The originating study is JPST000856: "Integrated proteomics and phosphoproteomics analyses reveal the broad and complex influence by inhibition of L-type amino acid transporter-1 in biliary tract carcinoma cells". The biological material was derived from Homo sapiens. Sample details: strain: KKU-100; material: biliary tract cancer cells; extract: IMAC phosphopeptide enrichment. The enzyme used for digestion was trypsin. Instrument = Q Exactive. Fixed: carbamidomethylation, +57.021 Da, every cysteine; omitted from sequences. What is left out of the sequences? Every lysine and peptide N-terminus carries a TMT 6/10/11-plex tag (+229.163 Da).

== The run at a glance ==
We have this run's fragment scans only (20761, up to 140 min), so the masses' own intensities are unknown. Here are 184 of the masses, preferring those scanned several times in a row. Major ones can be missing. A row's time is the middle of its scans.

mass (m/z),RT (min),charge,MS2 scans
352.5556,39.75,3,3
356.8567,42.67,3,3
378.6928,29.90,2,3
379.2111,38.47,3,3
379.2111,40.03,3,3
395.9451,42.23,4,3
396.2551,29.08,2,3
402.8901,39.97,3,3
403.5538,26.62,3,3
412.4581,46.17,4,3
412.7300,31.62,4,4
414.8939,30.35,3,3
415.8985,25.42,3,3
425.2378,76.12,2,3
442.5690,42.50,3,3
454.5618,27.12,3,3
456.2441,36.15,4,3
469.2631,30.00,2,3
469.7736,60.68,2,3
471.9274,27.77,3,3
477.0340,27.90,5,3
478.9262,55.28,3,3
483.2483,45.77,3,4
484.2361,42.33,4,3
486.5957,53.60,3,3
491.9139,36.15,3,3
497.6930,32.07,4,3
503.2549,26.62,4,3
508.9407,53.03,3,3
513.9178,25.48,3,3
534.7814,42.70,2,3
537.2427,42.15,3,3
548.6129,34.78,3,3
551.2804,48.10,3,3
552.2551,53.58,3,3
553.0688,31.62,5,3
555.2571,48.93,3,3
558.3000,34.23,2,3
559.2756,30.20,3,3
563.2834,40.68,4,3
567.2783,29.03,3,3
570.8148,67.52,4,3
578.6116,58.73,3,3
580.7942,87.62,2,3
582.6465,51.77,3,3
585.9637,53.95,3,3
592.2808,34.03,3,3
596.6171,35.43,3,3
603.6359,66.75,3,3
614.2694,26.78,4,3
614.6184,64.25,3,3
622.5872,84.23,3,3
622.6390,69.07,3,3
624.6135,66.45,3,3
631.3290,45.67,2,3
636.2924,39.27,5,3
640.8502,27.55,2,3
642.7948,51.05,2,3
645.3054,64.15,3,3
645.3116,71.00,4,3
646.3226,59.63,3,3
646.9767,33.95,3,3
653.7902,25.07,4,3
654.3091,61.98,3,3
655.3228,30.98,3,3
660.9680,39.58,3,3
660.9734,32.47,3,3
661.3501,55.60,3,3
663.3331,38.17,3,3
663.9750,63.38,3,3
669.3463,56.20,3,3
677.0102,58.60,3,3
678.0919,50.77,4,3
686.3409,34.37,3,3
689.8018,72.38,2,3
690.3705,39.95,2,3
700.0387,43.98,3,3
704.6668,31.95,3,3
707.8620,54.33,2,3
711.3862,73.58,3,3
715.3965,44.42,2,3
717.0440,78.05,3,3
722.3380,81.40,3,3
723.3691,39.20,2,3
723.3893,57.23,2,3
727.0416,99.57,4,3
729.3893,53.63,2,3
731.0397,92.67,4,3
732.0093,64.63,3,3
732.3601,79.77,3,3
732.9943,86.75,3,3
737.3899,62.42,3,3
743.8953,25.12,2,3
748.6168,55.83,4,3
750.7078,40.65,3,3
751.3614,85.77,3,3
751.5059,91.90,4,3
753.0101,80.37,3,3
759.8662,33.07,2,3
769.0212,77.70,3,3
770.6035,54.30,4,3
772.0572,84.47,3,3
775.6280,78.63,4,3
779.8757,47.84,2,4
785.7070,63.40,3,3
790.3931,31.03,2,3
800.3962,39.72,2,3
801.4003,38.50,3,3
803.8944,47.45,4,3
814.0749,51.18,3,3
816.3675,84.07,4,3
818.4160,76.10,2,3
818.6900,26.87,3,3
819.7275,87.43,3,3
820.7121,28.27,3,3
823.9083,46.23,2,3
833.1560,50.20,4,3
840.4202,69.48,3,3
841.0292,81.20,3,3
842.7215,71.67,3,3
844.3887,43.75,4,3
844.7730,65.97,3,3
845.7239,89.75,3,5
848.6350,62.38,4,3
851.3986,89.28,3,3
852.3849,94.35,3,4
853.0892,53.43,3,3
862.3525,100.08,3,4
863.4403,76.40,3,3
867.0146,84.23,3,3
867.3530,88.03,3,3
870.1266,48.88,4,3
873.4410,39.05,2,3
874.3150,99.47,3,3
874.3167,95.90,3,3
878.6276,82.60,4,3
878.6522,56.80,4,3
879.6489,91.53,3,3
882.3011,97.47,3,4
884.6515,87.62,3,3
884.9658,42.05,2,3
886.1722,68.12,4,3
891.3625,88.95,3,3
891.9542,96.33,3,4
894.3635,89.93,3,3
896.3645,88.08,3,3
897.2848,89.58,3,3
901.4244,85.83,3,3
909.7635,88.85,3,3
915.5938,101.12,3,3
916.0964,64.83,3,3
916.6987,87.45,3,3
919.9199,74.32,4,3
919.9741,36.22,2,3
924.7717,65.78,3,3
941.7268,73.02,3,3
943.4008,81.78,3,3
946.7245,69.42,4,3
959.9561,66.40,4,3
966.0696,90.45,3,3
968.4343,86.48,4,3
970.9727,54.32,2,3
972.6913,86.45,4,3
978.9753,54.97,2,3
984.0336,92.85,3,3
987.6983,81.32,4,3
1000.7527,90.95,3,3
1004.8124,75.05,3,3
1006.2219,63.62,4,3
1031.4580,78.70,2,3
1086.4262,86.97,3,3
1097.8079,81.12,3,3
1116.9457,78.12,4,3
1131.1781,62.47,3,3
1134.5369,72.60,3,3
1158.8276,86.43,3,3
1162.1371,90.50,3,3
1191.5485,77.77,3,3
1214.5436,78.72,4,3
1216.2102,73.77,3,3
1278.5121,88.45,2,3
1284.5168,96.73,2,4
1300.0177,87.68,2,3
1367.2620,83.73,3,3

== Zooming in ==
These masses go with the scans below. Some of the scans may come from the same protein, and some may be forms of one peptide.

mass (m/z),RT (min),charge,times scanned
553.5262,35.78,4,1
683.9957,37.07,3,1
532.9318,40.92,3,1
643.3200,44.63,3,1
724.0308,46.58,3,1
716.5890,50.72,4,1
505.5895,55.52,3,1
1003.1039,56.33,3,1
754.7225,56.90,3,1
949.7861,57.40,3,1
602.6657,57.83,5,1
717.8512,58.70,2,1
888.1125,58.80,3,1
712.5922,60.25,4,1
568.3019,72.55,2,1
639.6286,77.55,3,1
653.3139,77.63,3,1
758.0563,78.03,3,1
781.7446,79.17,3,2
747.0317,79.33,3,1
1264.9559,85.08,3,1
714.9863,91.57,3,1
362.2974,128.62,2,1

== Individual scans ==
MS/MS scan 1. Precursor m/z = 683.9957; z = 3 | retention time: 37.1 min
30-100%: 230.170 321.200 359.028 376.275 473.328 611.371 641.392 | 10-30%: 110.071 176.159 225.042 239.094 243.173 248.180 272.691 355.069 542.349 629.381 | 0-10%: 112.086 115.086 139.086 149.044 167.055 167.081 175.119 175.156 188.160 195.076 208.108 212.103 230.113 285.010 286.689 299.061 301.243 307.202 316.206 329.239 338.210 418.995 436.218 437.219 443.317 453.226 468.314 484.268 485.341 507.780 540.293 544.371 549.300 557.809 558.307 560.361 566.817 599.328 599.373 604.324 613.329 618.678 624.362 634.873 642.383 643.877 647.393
Explained peaks: 376.28: y1 +K; 473.33: y2 +P; 329.24: b1 +V; 485.34: b2 +R; 243.17: b2(2+); 286.69: b3(2+) +S; 542.35: y3-H3PO4; 629.38: y4-H3PO4; 468.31: b2-NH3; 641.39: b4-H3PO4; 321.20: b4-H3PO4(2+); 453.23: b6-H2O(2+); 549.30: b9-H3PO4(2+); 613.33: b10-H3PO4(2+); 301.24: a1; 544.37: a3; 112.09: R-NH3 immonium; 230.17: tag ion
Possible peptides:
#1 VRSS[Phospho]PSGNTQSS[Phospho]PK, probability 0.40
#2 VRSS[Phospho]PSGNTQS[Phospho]SPK, probability 0.25
#3 VRSS[Phospho]PS[Phospho]GNTQSSPK, probability 0.15

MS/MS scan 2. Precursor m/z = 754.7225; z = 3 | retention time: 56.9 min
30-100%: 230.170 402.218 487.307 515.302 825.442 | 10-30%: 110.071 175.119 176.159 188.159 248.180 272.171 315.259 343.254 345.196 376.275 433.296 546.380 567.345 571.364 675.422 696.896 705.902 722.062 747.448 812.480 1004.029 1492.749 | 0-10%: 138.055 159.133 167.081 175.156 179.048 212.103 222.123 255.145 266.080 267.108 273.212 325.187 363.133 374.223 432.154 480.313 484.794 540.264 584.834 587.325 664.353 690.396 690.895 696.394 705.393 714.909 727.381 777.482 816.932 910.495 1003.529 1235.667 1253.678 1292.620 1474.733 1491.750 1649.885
Explained peaks: 376.28: y1 +K; 433.30: y2 +G; 546.38: y3 +L; 675.42: y4 +E; 812.48: y5 +H; 484.79: y6(2+) +R; 584.83: y8(2+) +AE; 345.20: b1 +D; 402.22: b2 +G; 515.30: b3 +I; 727.38: y11-H3PO4(2+); 1649.89: y13-H3PO4; 825.44: y13-H3PO4(2+); 910.50: y15-H3PO4(2+); 374.22: a2; 487.31: a3; 722.06: prec-H3PO4(3+); 267.11: int. HE; 110.07: H immonium; 230.17: tag ion
Possible peptides:
#1 DGIPVS[Phospho]SEAERHELGK, probability 0.55
#2 DGIPVSS[Phospho]EAERHELGK, probability 0.45

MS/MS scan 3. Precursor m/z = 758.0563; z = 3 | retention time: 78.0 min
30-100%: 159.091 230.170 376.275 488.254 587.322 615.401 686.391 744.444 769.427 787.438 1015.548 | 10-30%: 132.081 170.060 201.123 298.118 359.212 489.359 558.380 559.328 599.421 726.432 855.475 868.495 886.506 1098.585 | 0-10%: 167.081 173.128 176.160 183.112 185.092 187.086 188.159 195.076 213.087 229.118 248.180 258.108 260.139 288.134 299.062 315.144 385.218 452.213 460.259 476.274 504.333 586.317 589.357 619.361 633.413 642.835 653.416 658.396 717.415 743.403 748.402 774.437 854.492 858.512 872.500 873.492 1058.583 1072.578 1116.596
Explained peaks: 376.28: y1 +K; 489.36: y2 +L; 359.21: b1 +E; 488.25: b2 +E; 587.32: b3 +V; 686.39: b4 +V; 787.44: b5 +T; 886.51: b6 +V; 1015.55: b7 +E; 1116.60: b8 +T; 558.38: y3-H3PO4; 615.40: y4-H3PO4; 744.44: y5-H3PO4; 872.50: y6-H3PO4; 1058.58: y7-H3PO4; 769.43: b5-H2O; 868.50: b6-H2O; 1098.59: b8-H2O; 460.26: a2; 559.33: a3; 658.40: a4; 858.51: a6; 173.13: int. VT-CO; 183.11: int. VT-H2O; 201.12: int. VT; 229.12: int. EV; 258.11: int. QE; 260.14: int. TW-CO; 288.13: int. TW; 315.14: int. WQ; 159.09: W immonium; 230.17: tag ion
Possible peptides:
#1 EEVVTVETWQEGS[Phospho]LK, probability 0.99

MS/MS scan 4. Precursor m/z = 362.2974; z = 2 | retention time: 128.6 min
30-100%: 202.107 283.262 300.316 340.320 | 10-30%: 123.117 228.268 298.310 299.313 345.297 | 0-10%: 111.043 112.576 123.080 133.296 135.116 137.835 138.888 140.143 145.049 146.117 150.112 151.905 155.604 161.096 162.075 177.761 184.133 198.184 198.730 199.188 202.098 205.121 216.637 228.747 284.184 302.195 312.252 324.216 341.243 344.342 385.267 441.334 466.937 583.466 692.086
Explained peaks: none made
Possible peptides: not identified

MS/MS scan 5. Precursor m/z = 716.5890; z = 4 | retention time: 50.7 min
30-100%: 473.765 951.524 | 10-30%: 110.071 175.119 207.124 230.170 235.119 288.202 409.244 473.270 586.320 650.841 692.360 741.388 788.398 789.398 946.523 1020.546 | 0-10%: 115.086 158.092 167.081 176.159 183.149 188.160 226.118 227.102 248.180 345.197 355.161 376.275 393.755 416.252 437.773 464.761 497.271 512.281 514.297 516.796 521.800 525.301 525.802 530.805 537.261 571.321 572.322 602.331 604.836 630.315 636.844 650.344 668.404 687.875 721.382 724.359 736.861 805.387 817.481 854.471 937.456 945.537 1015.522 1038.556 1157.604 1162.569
Explained peaks: 175.12: y1 +R; 288.20: y2 +I; 514.30: y4 +PE; 805.39: y7 +GSM[Oxidation]; 1015.52: y9 +PL; 345.20: b1 +D; 416.25: b3(2+) +KE; 946.52: b4 +D; 473.77: b4(2+); 586.32: b6(2+) +PQ; 650.84: b7(2+) +E; 724.36: b8(2+) +M[Oxidation]; 158.09: y1-NH3; 497.27: y4-NH3; 741.39: y7-CH4SO; 854.47: y8-CH4SO; 951.52: y9-CH4SO; 464.76: b4-H2O(2+); 207.12: int. PH-CO; 226.12: int. PQ; 227.10: int. PE; 235.12: int. PH; 355.16: int. PQE; 602.33: int. KED; 110.07: H immonium; 230.17: tag ion
Possible peptides:
#1 DKEDPQEM[Oxidation]PHS[Phospho]PLGSM[Oxidation]PEIR, probability 0.99

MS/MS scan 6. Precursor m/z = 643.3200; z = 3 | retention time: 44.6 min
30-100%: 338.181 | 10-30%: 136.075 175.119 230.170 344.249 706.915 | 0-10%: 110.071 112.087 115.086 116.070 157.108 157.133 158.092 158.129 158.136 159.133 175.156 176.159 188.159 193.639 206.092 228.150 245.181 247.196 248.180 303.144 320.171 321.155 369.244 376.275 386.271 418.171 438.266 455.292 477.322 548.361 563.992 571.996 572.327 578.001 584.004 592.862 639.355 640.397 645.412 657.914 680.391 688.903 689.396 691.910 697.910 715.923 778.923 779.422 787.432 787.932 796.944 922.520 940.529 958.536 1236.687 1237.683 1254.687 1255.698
Explained peaks: 175.12: y1 +R; 338.18: y2 +Y; 386.27: b1 +R; 193.64: b1(2+); 157.11: y1-H2O; 158.09: y1-NH3; 320.17: y2-H2O; 321.16: y2-NH3; 639.36: y9-H3PO4(2+); 455.29: b2-H3PO4; 228.15: b2-H3PO4(2+); 689.40: b8-H3PO4(2+); 112.09: R-NH3 immonium; 136.08: Y immonium; 230.17: tag ion
Possible peptides:
#1 RS[Phospho]PTKS[Phospho]SLDYR, probability 0.15
#2 RS[Phospho]PT[Phospho]KSSLDYR, probability 0.15
#3 RS[Phospho]PTKSS[Phospho]LDYR, probability 0.15

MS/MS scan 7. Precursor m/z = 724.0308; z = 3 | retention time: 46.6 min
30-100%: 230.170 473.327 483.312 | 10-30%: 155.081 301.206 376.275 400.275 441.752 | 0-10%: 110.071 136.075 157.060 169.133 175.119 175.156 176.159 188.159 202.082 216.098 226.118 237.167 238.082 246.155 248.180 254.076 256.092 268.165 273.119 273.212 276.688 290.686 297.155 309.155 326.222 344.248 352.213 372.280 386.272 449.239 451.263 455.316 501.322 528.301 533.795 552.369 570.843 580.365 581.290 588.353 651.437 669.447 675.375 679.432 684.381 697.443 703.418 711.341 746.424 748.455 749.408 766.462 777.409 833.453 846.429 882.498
Explained peaks: 376.28: y1 +K; 473.33: y2 +P; 237.17: y2(2+); 588.35: y3 +D; 746.42: y5 +SA; 833.45: y6 +S; 301.21: b1 +A; 400.28: b2 +V; 581.29: b3 +T[Phospho]; 777.41: b5 +PV; 455.32: y2-H2O; 483.31: b3-H3PO4; 580.37: b4-H3PO4; 679.43: b5-H3PO4; 766.46: b6-H3PO4; 846.43: b6-H2O; 273.21: a1; 372.28: a2; 202.08: int. SN; 216.10: int. SQ; 273.12: int. SQG; 230.17: tag ion
Possible peptides:
#1 AVT[Phospho]PVSQGSNSSSADPK, probability 0.99

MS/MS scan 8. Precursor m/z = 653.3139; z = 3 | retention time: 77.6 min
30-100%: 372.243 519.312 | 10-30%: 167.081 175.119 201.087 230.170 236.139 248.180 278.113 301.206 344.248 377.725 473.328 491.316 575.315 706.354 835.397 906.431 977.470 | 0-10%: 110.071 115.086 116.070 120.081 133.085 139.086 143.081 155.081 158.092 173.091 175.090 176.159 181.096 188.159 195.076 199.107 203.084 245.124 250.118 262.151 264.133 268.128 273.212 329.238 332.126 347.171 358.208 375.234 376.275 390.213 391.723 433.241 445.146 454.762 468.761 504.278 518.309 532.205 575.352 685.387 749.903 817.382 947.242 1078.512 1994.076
Explained peaks: 175.12: y1 +R; 262.15: y2 +S; 375.23: y3 +I; 504.28: y4 +E; 575.32: y5 +A; 706.35: y6 +M; 835.40: y7 +E; 906.43: y8 +A; 977.47: y9 +A; 1078.51: y10 +T; 301.21: b1 +A; 372.24: b2 +A; 519.31: b3 +F; 158.09: y1-NH3; 245.12: y2-NH3; 358.21: y3-NH3; 817.38: y7-H2O; 685.39: b5-H3PO4; 273.21: a1; 344.25: a2; 491.32: a3; 115.09: int. AA-CO; 143.08: int. AA; 155.08: int. TA-H2O; 173.09: int. TA; 175.09: int. MA-CO; 181.10: int. PT-H2O; 199.11: int. PT; 201.09: int. AE; 203.08: int. MA; 332.13: int. AEM; 120.08: F immonium; 230.17: tag ion
Possible peptides:
#1 AAFPS[Phospho]PTAAEMAEISR, probability 0.99

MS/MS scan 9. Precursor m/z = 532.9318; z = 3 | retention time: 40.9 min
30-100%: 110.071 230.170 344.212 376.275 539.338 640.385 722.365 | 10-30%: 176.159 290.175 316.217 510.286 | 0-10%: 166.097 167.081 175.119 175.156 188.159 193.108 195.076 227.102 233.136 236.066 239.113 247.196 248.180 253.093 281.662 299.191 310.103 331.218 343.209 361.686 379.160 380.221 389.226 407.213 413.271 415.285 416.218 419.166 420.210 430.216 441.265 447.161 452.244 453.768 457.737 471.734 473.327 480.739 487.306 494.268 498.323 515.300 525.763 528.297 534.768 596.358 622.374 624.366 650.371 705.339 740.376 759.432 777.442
Explained peaks: 376.28: y1 +K; 539.34: y2 +Y; 640.39: y3 +T; 777.44: y4 +H; 389.23: y4(2+); 344.21: b1 +N; 441.27: b2 +P; 622.37: y3-H2O; 759.43: y4-H2O; 380.22: y4-H2O(2+); 510.29: b3-H3PO4; 722.37: b5-H3PO4; 430.22: b6-H3PO4(2+); 480.74: b7-H3PO4(2+); 316.22: a1; 413.27: a2; 239.11: int. HT; 253.09: int. DH; 110.07: H immonium; 230.17: tag ion
Possible peptides:
#1 NPS[Phospho]PDHTYK, probability 0.99

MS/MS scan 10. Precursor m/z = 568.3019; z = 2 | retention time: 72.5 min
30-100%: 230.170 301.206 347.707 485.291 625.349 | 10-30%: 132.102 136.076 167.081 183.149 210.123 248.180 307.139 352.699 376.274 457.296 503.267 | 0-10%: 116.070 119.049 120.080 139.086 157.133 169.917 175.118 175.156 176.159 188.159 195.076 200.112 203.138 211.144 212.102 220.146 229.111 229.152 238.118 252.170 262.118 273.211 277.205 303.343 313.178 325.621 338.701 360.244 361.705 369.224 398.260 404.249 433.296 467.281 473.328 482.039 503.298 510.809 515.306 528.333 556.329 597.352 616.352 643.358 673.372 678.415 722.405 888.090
Explained peaks: none made
Possible peptides: none found

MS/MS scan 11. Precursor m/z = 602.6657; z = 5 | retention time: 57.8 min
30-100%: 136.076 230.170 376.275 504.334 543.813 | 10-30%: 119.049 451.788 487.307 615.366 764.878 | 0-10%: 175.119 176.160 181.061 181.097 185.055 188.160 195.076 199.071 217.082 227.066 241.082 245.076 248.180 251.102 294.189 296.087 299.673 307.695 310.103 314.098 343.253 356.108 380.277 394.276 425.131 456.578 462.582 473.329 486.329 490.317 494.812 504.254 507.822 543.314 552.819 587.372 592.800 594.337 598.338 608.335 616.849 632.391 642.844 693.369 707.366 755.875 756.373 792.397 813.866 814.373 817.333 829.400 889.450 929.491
Explained peaks: 376.28: y1 +K; 504.33: y2 +Q; 632.39: y3 +Q; 394.28: b3(2+) +KSL; 451.79: b4(2+) +D; 592.80: b6(2+) +S[Phospho]D; 487.31: y2-NH3; 615.37: y3-NH3; 504.25: y6-H2O(2+); 543.81: b6-H3PO4(2+); 608.34: b7-H3PO4(2+); 813.87: b10-H3PO4(2+); 217.08: int. DE-CO; 227.07: int. DE-H2O; 245.08: int. DE; 136.08: Y immonium; 230.17: tag ion; 814.37: b10-H3PO4(2+) isotope
Possible peptides:
#1 KSLDS[Phospho]DES[Phospho]EDEEDDYQQK isolated at M+2, probability 0.65
#2 KSLDS[Phospho]DESEDEEDDY[Phospho]QQK isolated at M+2, probability 0.15

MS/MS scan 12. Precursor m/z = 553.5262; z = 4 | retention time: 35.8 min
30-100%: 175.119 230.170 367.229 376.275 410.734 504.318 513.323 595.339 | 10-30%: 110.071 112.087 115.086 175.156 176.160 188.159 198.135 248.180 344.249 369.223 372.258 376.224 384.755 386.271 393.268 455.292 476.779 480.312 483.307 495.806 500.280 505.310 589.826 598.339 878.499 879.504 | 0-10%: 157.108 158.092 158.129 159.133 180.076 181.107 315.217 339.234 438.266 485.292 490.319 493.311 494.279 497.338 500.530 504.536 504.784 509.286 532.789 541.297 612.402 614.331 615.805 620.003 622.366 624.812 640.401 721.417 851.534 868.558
Explained peaks: 376.28: y1 +K; 315.22: y3(2+) +PR; 393.27: y4(2+) +R; 367.23: b1 +H; 480.31: b2 +L; 595.34: b3 +D; 376.22: b4(2+) +R; 612.40: y3-NH3; 384.76: y4-NH3(2+); 485.29: y6-H3PO4(2+); 598.34: y8-H3PO4(2+); 410.73: b5-H3PO4(2+); 339.23: a1; 110.07: H immonium; 112.09: R-NH3 immonium; 230.17: tag ion
Possible peptides:
#1 HLDRS[Phospho]PES[Phospho]DRPRK, probability 0.99

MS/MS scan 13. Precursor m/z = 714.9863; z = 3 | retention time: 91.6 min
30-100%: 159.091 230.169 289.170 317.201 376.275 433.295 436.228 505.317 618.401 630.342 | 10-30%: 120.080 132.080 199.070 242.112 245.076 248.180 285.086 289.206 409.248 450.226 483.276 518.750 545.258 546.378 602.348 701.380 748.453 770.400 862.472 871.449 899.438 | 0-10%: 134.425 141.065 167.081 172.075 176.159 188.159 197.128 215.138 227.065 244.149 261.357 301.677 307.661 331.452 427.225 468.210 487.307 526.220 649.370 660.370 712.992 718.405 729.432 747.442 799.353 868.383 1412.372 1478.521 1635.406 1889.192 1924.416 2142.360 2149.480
Explained peaks: 376.28: y1 +K; 505.32: y2 +E; 618.40: y3 +I; 747.44: y4 +E; 862.47: y5 +D; 317.20: b1 +S; 799.35: b5; 487.31: y2-H2O; 729.43: y4-H2O; 483.28: b3-H3PO4; 630.34: b4-H3PO4; 701.38: b5-H3PO4; 868.38: b6-H3PO4; 289.21: a1; 227.07: int. DE-H2O; 245.08: int. DE; 120.08: F immonium; 159.09: W immonium; 230.17: tag ion
Possible peptides:
#1 SPS[Phospho]FAS[Phospho]EWDEIEK, probability 0.99

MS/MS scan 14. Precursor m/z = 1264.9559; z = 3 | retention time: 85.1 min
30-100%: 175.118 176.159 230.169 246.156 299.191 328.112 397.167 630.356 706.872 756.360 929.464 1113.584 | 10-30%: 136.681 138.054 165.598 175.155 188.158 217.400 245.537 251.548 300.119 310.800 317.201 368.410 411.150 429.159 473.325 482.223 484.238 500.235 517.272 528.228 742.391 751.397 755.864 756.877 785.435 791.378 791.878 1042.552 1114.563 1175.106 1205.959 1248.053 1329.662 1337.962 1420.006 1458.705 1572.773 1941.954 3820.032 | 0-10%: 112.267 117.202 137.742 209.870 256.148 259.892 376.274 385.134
Explained peaks: 175.12: y1 +R; 246.16: y2 +A; 517.27: y5 +AAE; 630.36: y6 +I; 929.46: y9 +PSD; 1042.55: y10 +L; 1113.58: y11 +A; 1329.66: y13 +SE; 1458.71: y14 +E; 397.17: b1 +S[Phospho]; 755.86: b10(2+); 791.38: b11(2+) +A; 706.87: b10-H3PO4(2+); 742.39: b11-H3PO4(2+); 300.12: int. PSD; 328.11: int. PDD; 429.16: int. PDDT; 484.24: int. PSDIA; 528.23: int. PDDTV; 230.17: tag ion; 756.36: b10(2+) isotope; 791.88: b11(2+) isotope
Possible peptides:
#1 S[Phospho]PGKAEAESDALPDDTVIESEALPSDIAAEAR, probability 0.85
#2 SPGKAEAES[Phospho]DALPDDTVIESEALPSDIAAEAR, probability 0.05

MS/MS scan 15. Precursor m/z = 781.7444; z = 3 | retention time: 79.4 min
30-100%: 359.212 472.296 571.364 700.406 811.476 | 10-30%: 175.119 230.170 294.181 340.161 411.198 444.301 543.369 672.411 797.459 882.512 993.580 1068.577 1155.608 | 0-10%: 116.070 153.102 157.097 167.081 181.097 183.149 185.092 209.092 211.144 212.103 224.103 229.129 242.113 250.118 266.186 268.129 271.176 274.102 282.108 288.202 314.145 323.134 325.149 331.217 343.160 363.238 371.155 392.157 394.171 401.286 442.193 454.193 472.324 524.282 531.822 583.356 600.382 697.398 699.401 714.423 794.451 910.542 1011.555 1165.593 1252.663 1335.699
Explained peaks: 175.12: y1 +R; 288.20: y2 +L; 401.29: y3 +L; 472.32: y4 +A; 600.38: y5 +Q; 714.42: y6 +N; 811.48: y7 +P; 882.51: y8 +A; 1011.56: y9 +E; 1068.58: y10 +G; 1155.61: y11 +S; 1252.66: y12 +P; 359.21: b1 +E; 472.30: b2 +L; 571.36: b3 +V; 700.41: b4 +E; 797.46: b5 +P; 910.54: b6 +L; 271.18: y2-NH3; 583.36: y5-NH3; 697.40: y6-NH3; 794.45: y7-NH3; 1335.70: y13-H3PO4; 993.58: b7-H3PO4; 331.22: a1; 444.30: a2; 543.37: a3; 672.41: a4; 157.10: int. PS-CO; 167.08: int. PS-H2O; 183.15: int. PL-CO; 185.09: int. PS; 211.14: int. PL; 212.10: int. PN; 224.10: int. PSG-H2O; 242.11: int. PSG; 274.10: int. SGE; 314.15: int. NQA; 340.16: int. PNQ; 371.16: int. PSGE; 392.16: int. PLT[Phospho]; 411.20: int. APNQ; 442.19: int. PSGEA; 524.28: int. PNQAL; 230.17: tag ion
Possible peptides:
#1 ELVEPLT[Phospho]PSGEAPNQALLR, probability 0.99

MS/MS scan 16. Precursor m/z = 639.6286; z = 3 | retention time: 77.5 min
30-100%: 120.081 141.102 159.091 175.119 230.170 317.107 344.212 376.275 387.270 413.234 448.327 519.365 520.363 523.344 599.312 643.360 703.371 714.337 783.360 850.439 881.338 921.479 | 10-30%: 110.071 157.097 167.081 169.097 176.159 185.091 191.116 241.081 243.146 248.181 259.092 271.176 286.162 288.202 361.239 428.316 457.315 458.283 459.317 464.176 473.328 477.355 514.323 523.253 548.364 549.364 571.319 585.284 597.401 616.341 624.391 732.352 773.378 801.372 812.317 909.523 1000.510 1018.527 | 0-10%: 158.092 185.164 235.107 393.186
Explained peaks: 175.12: y1 +R; 288.20: y2 +I; 387.27: y3 +V; 616.34: y5 +ND; 703.37: y6 +S; 850.44: y7 +F; 921.48: y8 +A; 1018.53: y9 +P; 344.21: b1 +N; 812.32: b4 +S[Phospho]WD; 158.09: y1-NH3; 271.18: y2-NH3; 1000.51: y9-H2O; 413.23: b2-H3PO4; 599.31: b3-H3PO4; 714.34: b4-H3PO4; 801.37: b5-H3PO4; 881.34: b5-H2O; 141.10: int. PA-CO; 157.10: int. SP-CO; 167.08: int. SP-H2O; 169.10: int. PA; 185.09: int. SP; 235.11: int. FS; 317.11: int. SND; 464.18: int. FSND; 120.08: F immonium; 159.09: W immonium; 230.17: tag ion
Possible peptides:
#1 NS[Phospho]WDSPAFSNDVIR, probability 0.98

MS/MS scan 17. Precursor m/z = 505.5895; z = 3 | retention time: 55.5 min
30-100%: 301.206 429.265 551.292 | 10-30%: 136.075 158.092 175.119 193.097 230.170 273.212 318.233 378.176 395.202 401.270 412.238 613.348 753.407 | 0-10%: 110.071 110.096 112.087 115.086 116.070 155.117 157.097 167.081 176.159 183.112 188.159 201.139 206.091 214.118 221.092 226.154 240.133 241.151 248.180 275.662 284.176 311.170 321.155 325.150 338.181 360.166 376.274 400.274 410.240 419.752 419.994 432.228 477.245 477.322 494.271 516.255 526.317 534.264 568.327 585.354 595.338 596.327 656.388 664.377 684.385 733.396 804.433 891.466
Explained peaks: 175.12: y1 +R; 338.18: y2 +Y; 395.20: y3 +G; 494.27: y4 +V; 551.29: y5 +G; 664.38: y6 +L; 301.21: b1 +A; 429.27: b2 +Q; 526.32: b3 +P; 613.35: b4 +S; 684.39: b5 +A; 158.09: y1-NH3; 321.16: y2-NH3; 378.18: y3-NH3; 477.25: y4-NH3; 534.26: y5-NH3; 733.40: y7-H3PO4; 804.43: y8-H3PO4; 891.47: y9-H3PO4; 412.24: b2-NH3; 595.34: b4-H2O; 596.33: b4-NH3; 753.41: b6-H3PO4; 273.21: a1; 401.27: a2; 585.35: a4; 656.39: a5; 157.10: int. GV; 193.10: int. GY-CO; 214.12: int. GVG; 221.09: int. GY; 112.09: R-NH3 immonium; 136.08: Y immonium; 230.17: tag ion
Possible peptides:
#1 AQPSAS[Phospho]LGVGYR, probability 0.99

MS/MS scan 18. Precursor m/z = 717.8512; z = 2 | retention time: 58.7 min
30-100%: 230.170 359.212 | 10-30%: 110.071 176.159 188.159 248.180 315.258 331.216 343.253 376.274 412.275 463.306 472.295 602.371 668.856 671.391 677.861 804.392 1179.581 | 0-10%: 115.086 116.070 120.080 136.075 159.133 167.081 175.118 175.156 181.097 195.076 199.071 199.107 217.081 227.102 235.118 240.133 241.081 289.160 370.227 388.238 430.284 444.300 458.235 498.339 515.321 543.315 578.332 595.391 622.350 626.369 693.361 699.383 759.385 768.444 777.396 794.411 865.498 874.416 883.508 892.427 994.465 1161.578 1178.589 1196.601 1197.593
Explained peaks: 376.27: y1 +K; 463.31: y2 +S; 578.33: y3 +D; 693.36: y4 +D; 794.41: y5 +T; 343.25: b1 +L; 994.47: y7-H3PO4; 412.28: b2-H3PO4; 543.32: b3-H3PO4; 759.39: b5-H3PO4; 874.42: b6-H3PO4; 315.26: a1; 668.86: prec-H3PO4(2+); 230.17: tag ion
Possible peptides:
#1 LS[Phospho]MTDDSK, probability 0.90
#2 LSMT[Phospho]DDSK, probability 0.10

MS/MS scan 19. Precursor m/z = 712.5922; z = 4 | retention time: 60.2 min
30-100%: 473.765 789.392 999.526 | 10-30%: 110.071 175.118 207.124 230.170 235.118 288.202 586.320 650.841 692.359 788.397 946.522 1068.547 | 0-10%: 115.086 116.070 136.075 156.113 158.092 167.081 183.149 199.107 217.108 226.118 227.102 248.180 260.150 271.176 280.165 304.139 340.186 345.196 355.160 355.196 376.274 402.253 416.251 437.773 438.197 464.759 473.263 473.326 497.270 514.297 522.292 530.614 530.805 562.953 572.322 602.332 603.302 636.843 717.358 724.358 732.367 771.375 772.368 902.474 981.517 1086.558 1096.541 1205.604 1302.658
Compared with scan 5, this peptide measures about 15.99 Da lighter. The peaks in common include scan 5's b4, b4(2+), b6(2+), b7(2+), b8(2+), y1, y2 and y4. Shifted by that mass: that scan's y7 to 789.39, y9 to 999.53.
Explained peaks: 175.12: y1 +R; 288.20: y2 +I; 514.30: y4 +PE; 732.37: y6 +SM; 789.39: y7 +G; 902.47: y8 +L; 999.53: y9 +P; 345.20: b1 +D; 416.25: b3(2+) +KE; 946.52: b4 +D; 473.77: b4(2+); 522.29: b5(2+) +P; 586.32: b6(2+) +Q; 650.84: b7(2+) +E; 724.36: b8(2+) +M[Oxidation]; 158.09: y1-NH3; 271.18: y2-NH3; 497.27: y4-NH3; 771.38: y7-H2O; 772.37: y7-NH3; 981.52: y9-H2O; 1068.55: y10-H3PO4; 1205.60: y11-H3PO4; 603.30: y11-H3PO4(2+); 1302.66: y12-H3PO4; 464.76: b4-H2O(2+); 199.11: int. PE-CO; 207.12: int. PH-CO; 226.12: int. PQ; 227.10: int. PE; 235.12: int. PH; 340.19: int. PEI; 355.16: int. PQE; 355.20: int. PLGS; 602.33: int. KED; 110.07: H immonium; 230.17: tag ion
Possible peptides:
#1 DKEDPQEM[Oxidation]PHS[Phospho]PLGSMPEIR, probability 0.99

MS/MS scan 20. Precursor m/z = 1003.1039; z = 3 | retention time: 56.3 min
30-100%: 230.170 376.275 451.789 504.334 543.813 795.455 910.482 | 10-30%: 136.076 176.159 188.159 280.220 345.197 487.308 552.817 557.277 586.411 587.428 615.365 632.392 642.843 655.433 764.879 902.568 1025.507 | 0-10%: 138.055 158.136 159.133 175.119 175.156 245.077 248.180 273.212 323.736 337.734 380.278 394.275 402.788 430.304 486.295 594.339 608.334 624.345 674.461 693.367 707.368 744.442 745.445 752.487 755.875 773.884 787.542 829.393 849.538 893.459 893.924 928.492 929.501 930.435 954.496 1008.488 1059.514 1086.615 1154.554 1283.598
Explained peaks: 376.28: y1 +K; 504.33: y2 +Q; 632.39: y3 +Q; 795.46: y4 +Y; 910.48: y5 +D; 1025.51: y6 +D; 1154.55: y7 +E; 1283.60: y8 +E; 587.43: b1 +K; 674.46: b2 +S; 337.73: b2(2+); 787.54: b3 +L; 394.28: b3(2+); 902.57: b4 +D; 451.79: b4(2+); 487.31: y2-NH3; 615.37: y3-NH3; 893.46: y5-NH3; 1008.49: y6-NH3; 486.30: b5-H3PO4(2+); 1086.62: b6-H3PO4; 543.81: b6-H3PO4(2+); 608.33: b7-H3PO4(2+); 245.08: int. DE; 136.08: Y immonium; 230.17: tag ion
Possible peptides:
#1 KSLDS[Phospho]DES[Phospho]EDEEDDYQQK, probability 0.99

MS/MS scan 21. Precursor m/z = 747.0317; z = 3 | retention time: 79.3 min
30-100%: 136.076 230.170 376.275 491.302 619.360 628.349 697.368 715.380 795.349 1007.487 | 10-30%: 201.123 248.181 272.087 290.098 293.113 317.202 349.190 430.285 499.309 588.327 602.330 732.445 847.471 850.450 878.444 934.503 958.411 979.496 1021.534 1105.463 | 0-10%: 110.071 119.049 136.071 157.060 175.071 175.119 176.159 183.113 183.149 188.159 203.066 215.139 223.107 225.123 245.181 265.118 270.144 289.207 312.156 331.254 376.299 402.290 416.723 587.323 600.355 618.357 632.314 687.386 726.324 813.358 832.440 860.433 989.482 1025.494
Explained peaks: 376.28: y1 +K; 491.30: y2 +D; 619.36: y3 +Q; 732.45: y4 +L; 847.47: y5 +D; 934.50: y6 +S; 1021.53: y7 +S; 317.20: b1 +S; 430.29: b2 +L; 726.32: b4 +S[Phospho]E; 813.36: b5 +S; 1105.46: b7 +YE; 602.33: y3-NH3; 499.31: b3-H3PO4; 628.35: b4-H3PO4; 715.38: b5-H3PO4; 795.35: b5-H2O; 878.44: b6-H3PO4; 958.41: b6-H2O; 1007.49: b7-H3PO4; 289.21: a1; 402.29: a2; 157.06: int. SS-H2O; 175.07: int. SS; 183.11: int. LS-H2O; 201.12: int. LS; 203.07: int. SD; 265.12: int. YE-CO; 272.09: int. SSD-H2O; 290.10: int. SSD; 293.11: int. YE; 136.08: Y immonium; 230.17: tag ion
Possible peptides:
#1 SLS[Phospho]ESYELSSDLQDK, probability 0.99

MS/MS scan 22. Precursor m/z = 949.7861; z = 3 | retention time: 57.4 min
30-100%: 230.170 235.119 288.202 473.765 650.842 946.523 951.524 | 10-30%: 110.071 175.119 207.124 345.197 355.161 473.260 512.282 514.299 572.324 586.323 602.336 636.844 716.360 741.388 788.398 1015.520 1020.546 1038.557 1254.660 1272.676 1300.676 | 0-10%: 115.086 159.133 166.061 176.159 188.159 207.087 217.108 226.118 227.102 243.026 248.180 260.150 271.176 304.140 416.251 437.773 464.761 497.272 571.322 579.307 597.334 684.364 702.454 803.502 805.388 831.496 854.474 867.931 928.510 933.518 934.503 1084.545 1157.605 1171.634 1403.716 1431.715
The same neutral mass as scan 19, in a different charge state, but 3 min earlier. A modification may sit on another residue here, which would move the fragments between the two sites. Recurring here: that scan's b3(2+), b4, b4(2+), b6(2+), b7(2+), y1, y2 and y4.
Explained peaks: 175.12: y1 +R; 288.20: y2 +I; 514.30: y4 +PE; 805.39: y7 +GSM[Oxidation]; 1015.52: y9 +PL; 345.20: b1 +D; 702.45: b2 +K; 831.50: b3 +E; 416.25: b3(2+); 946.52: b4 +D; 473.77: b4(2+); 1171.63: b6 +PQ; 586.32: b6(2+); 1300.68: b7 +E; 650.84: b7(2+); 1431.72: b8 +M; 716.36: b8(2+); 271.18: y2-NH3; 497.27: y4-NH3; 597.33: y5-CH4SO; 684.36: y6-CH4SO; 741.39: y7-CH4SO; 854.47: y8-CH4SO; 951.52: y9-CH4SO; 1084.55: y10-H3PO4; 928.51: b4-H2O; 464.76: b4-H2O(2+); 867.93: b11-H3PO4(2+); 803.50: a3; 1272.68: a7; 1403.72: a8; 207.12: int. PH-CO; 226.12: int. PQ; 227.10: int. PE; 235.12: int. PH; 355.16: int. PQE; 602.34: int. KED; 110.07: H immonium; 230.17: tag ion
Possible peptides:
#1 DKEDPQEMPHS[Phospho]PLGSM[Oxidation]PEIR, probability 0.99

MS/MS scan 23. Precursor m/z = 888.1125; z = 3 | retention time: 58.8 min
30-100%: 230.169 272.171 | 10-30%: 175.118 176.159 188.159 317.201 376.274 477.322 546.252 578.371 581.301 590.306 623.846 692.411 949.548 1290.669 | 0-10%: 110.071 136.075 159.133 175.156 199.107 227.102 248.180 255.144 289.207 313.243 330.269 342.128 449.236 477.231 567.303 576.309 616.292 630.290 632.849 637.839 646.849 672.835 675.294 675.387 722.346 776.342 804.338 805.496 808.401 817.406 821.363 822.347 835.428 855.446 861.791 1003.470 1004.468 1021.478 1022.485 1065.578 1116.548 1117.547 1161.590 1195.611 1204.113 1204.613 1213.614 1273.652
Explained peaks: 376.27: y1 +K; 477.32: y2 +T; 578.37: y3 +T; 692.41: y4 +N; 805.50: y5 +L; 949.55: y7 +GS; 1290.67: y10 +PED; 317.20: b1 +S; 477.23: b2 +C; 630.29: b6(2+); 675.39: y4-NH3; 1273.65: y10-NH3; 546.25: b3-H3PO4; 675.29: b4-H3PO4; 804.34: b5-H3PO4; 1161.59: b6-H3PO4; 581.30: b6-H3PO4(2+); 637.84: b7-H3PO4(2+); 808.40: b10-H3PO4(2+); 289.21: a1; 449.24: a2; 855.45: prec-H3PO4(3+); 342.13: int. PED; 230.17: tag ion
Possible peptides:
#1 SCS[Phospho]EEKIPEDGSLNTTK, probability 0.99

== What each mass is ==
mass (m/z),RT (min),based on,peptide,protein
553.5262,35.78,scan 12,HLDRS[Phospho]PES[Phospho]DRPRK,RBM15
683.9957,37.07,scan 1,VRSS[Phospho]PSGNTQSS[Phospho]PK (site uncertain),BCL9
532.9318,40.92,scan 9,NPS[Phospho]PDHTYK,ZRSR2P1
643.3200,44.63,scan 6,RS[Phospho]PTKS[Phospho]SLDYR (only a guess),"RBM14, if the peptide is right"
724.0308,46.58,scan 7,AVT[Phospho]PVSQGSNSSSADPK,BCL9
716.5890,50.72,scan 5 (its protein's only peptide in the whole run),DKEDPQEM[Oxidation]PHS[Phospho]PLGSM[Oxidation]PEIR,SP110 (rests on one peptide)
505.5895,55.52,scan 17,AQPSAS[Phospho]LGVGYR,RBM14
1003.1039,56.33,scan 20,KSLDS[Phospho]DES[Phospho]EDEEDDYQQK,PDAP1
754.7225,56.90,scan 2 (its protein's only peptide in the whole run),DGIPVS[Phospho]SEAERHELGK (site uncertain),ERGIC3 (rests on one peptide)
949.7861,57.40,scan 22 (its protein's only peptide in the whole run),DKEDPQEMPHS[Phospho]PLGSM[Oxidation]PEIR,SP110 (rests on one peptide)
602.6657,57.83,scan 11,KSLDS[Phospho]DES[Phospho]EDEEDDYQQK isolated at M+2 (uncertain),"PDAP1, if the peptide is right"
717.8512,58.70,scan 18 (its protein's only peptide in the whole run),LS[Phospho]MTDDSK (site uncertain),BIRC6 (rests on one peptide)
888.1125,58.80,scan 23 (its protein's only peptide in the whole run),SCS[Phospho]EEKIPEDGSLNTTK,TGFBR2 (rests on one peptide)
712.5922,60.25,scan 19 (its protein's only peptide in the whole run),DKEDPQEM[Oxidation]PHS[Phospho]PLGSMPEIR,SP110 (rests on one peptide)
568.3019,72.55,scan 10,unknown,-
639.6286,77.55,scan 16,NS[Phospho]WDSPAFSNDVIR,IQSEC1
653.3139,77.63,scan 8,AAFPS[Phospho]PTAAEMAEISR,MFF
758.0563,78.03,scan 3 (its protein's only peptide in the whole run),EEVVTVETWQEGS[Phospho]LK,GSTP1 (rests on one peptide)
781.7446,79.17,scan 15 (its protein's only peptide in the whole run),ELVEPLT[Phospho]PSGEAPNQALLR,EGFR (rests on one peptide)
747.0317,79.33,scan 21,SLS[Phospho]ESYELSSDLQDK,IQSEC1
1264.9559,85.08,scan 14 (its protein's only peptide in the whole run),S[Phospho]PGKAEAESDALPDDTVIESEALPSDIAAEAR (site uncertain),DDX24 (rests on one peptide)
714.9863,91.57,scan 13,SPS[Phospho]FAS[Phospho]EWDEIEK,ANKS1A
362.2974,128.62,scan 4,unknown,-

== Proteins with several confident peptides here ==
- Scans 1 and 7: 2 peptides of B-cell CLL/lymphoma 9 protein (BCL9, O00512). These scans cover residues 8-21 and 313-329 of its 1426 residues.
- Scans 16 and 21: 2 peptides of IQ motif and SEC7 domain-containing protein 1 (IQSEC1, Q6DN90). These scans cover residues 105-119 and 511-524 of its 963 residues.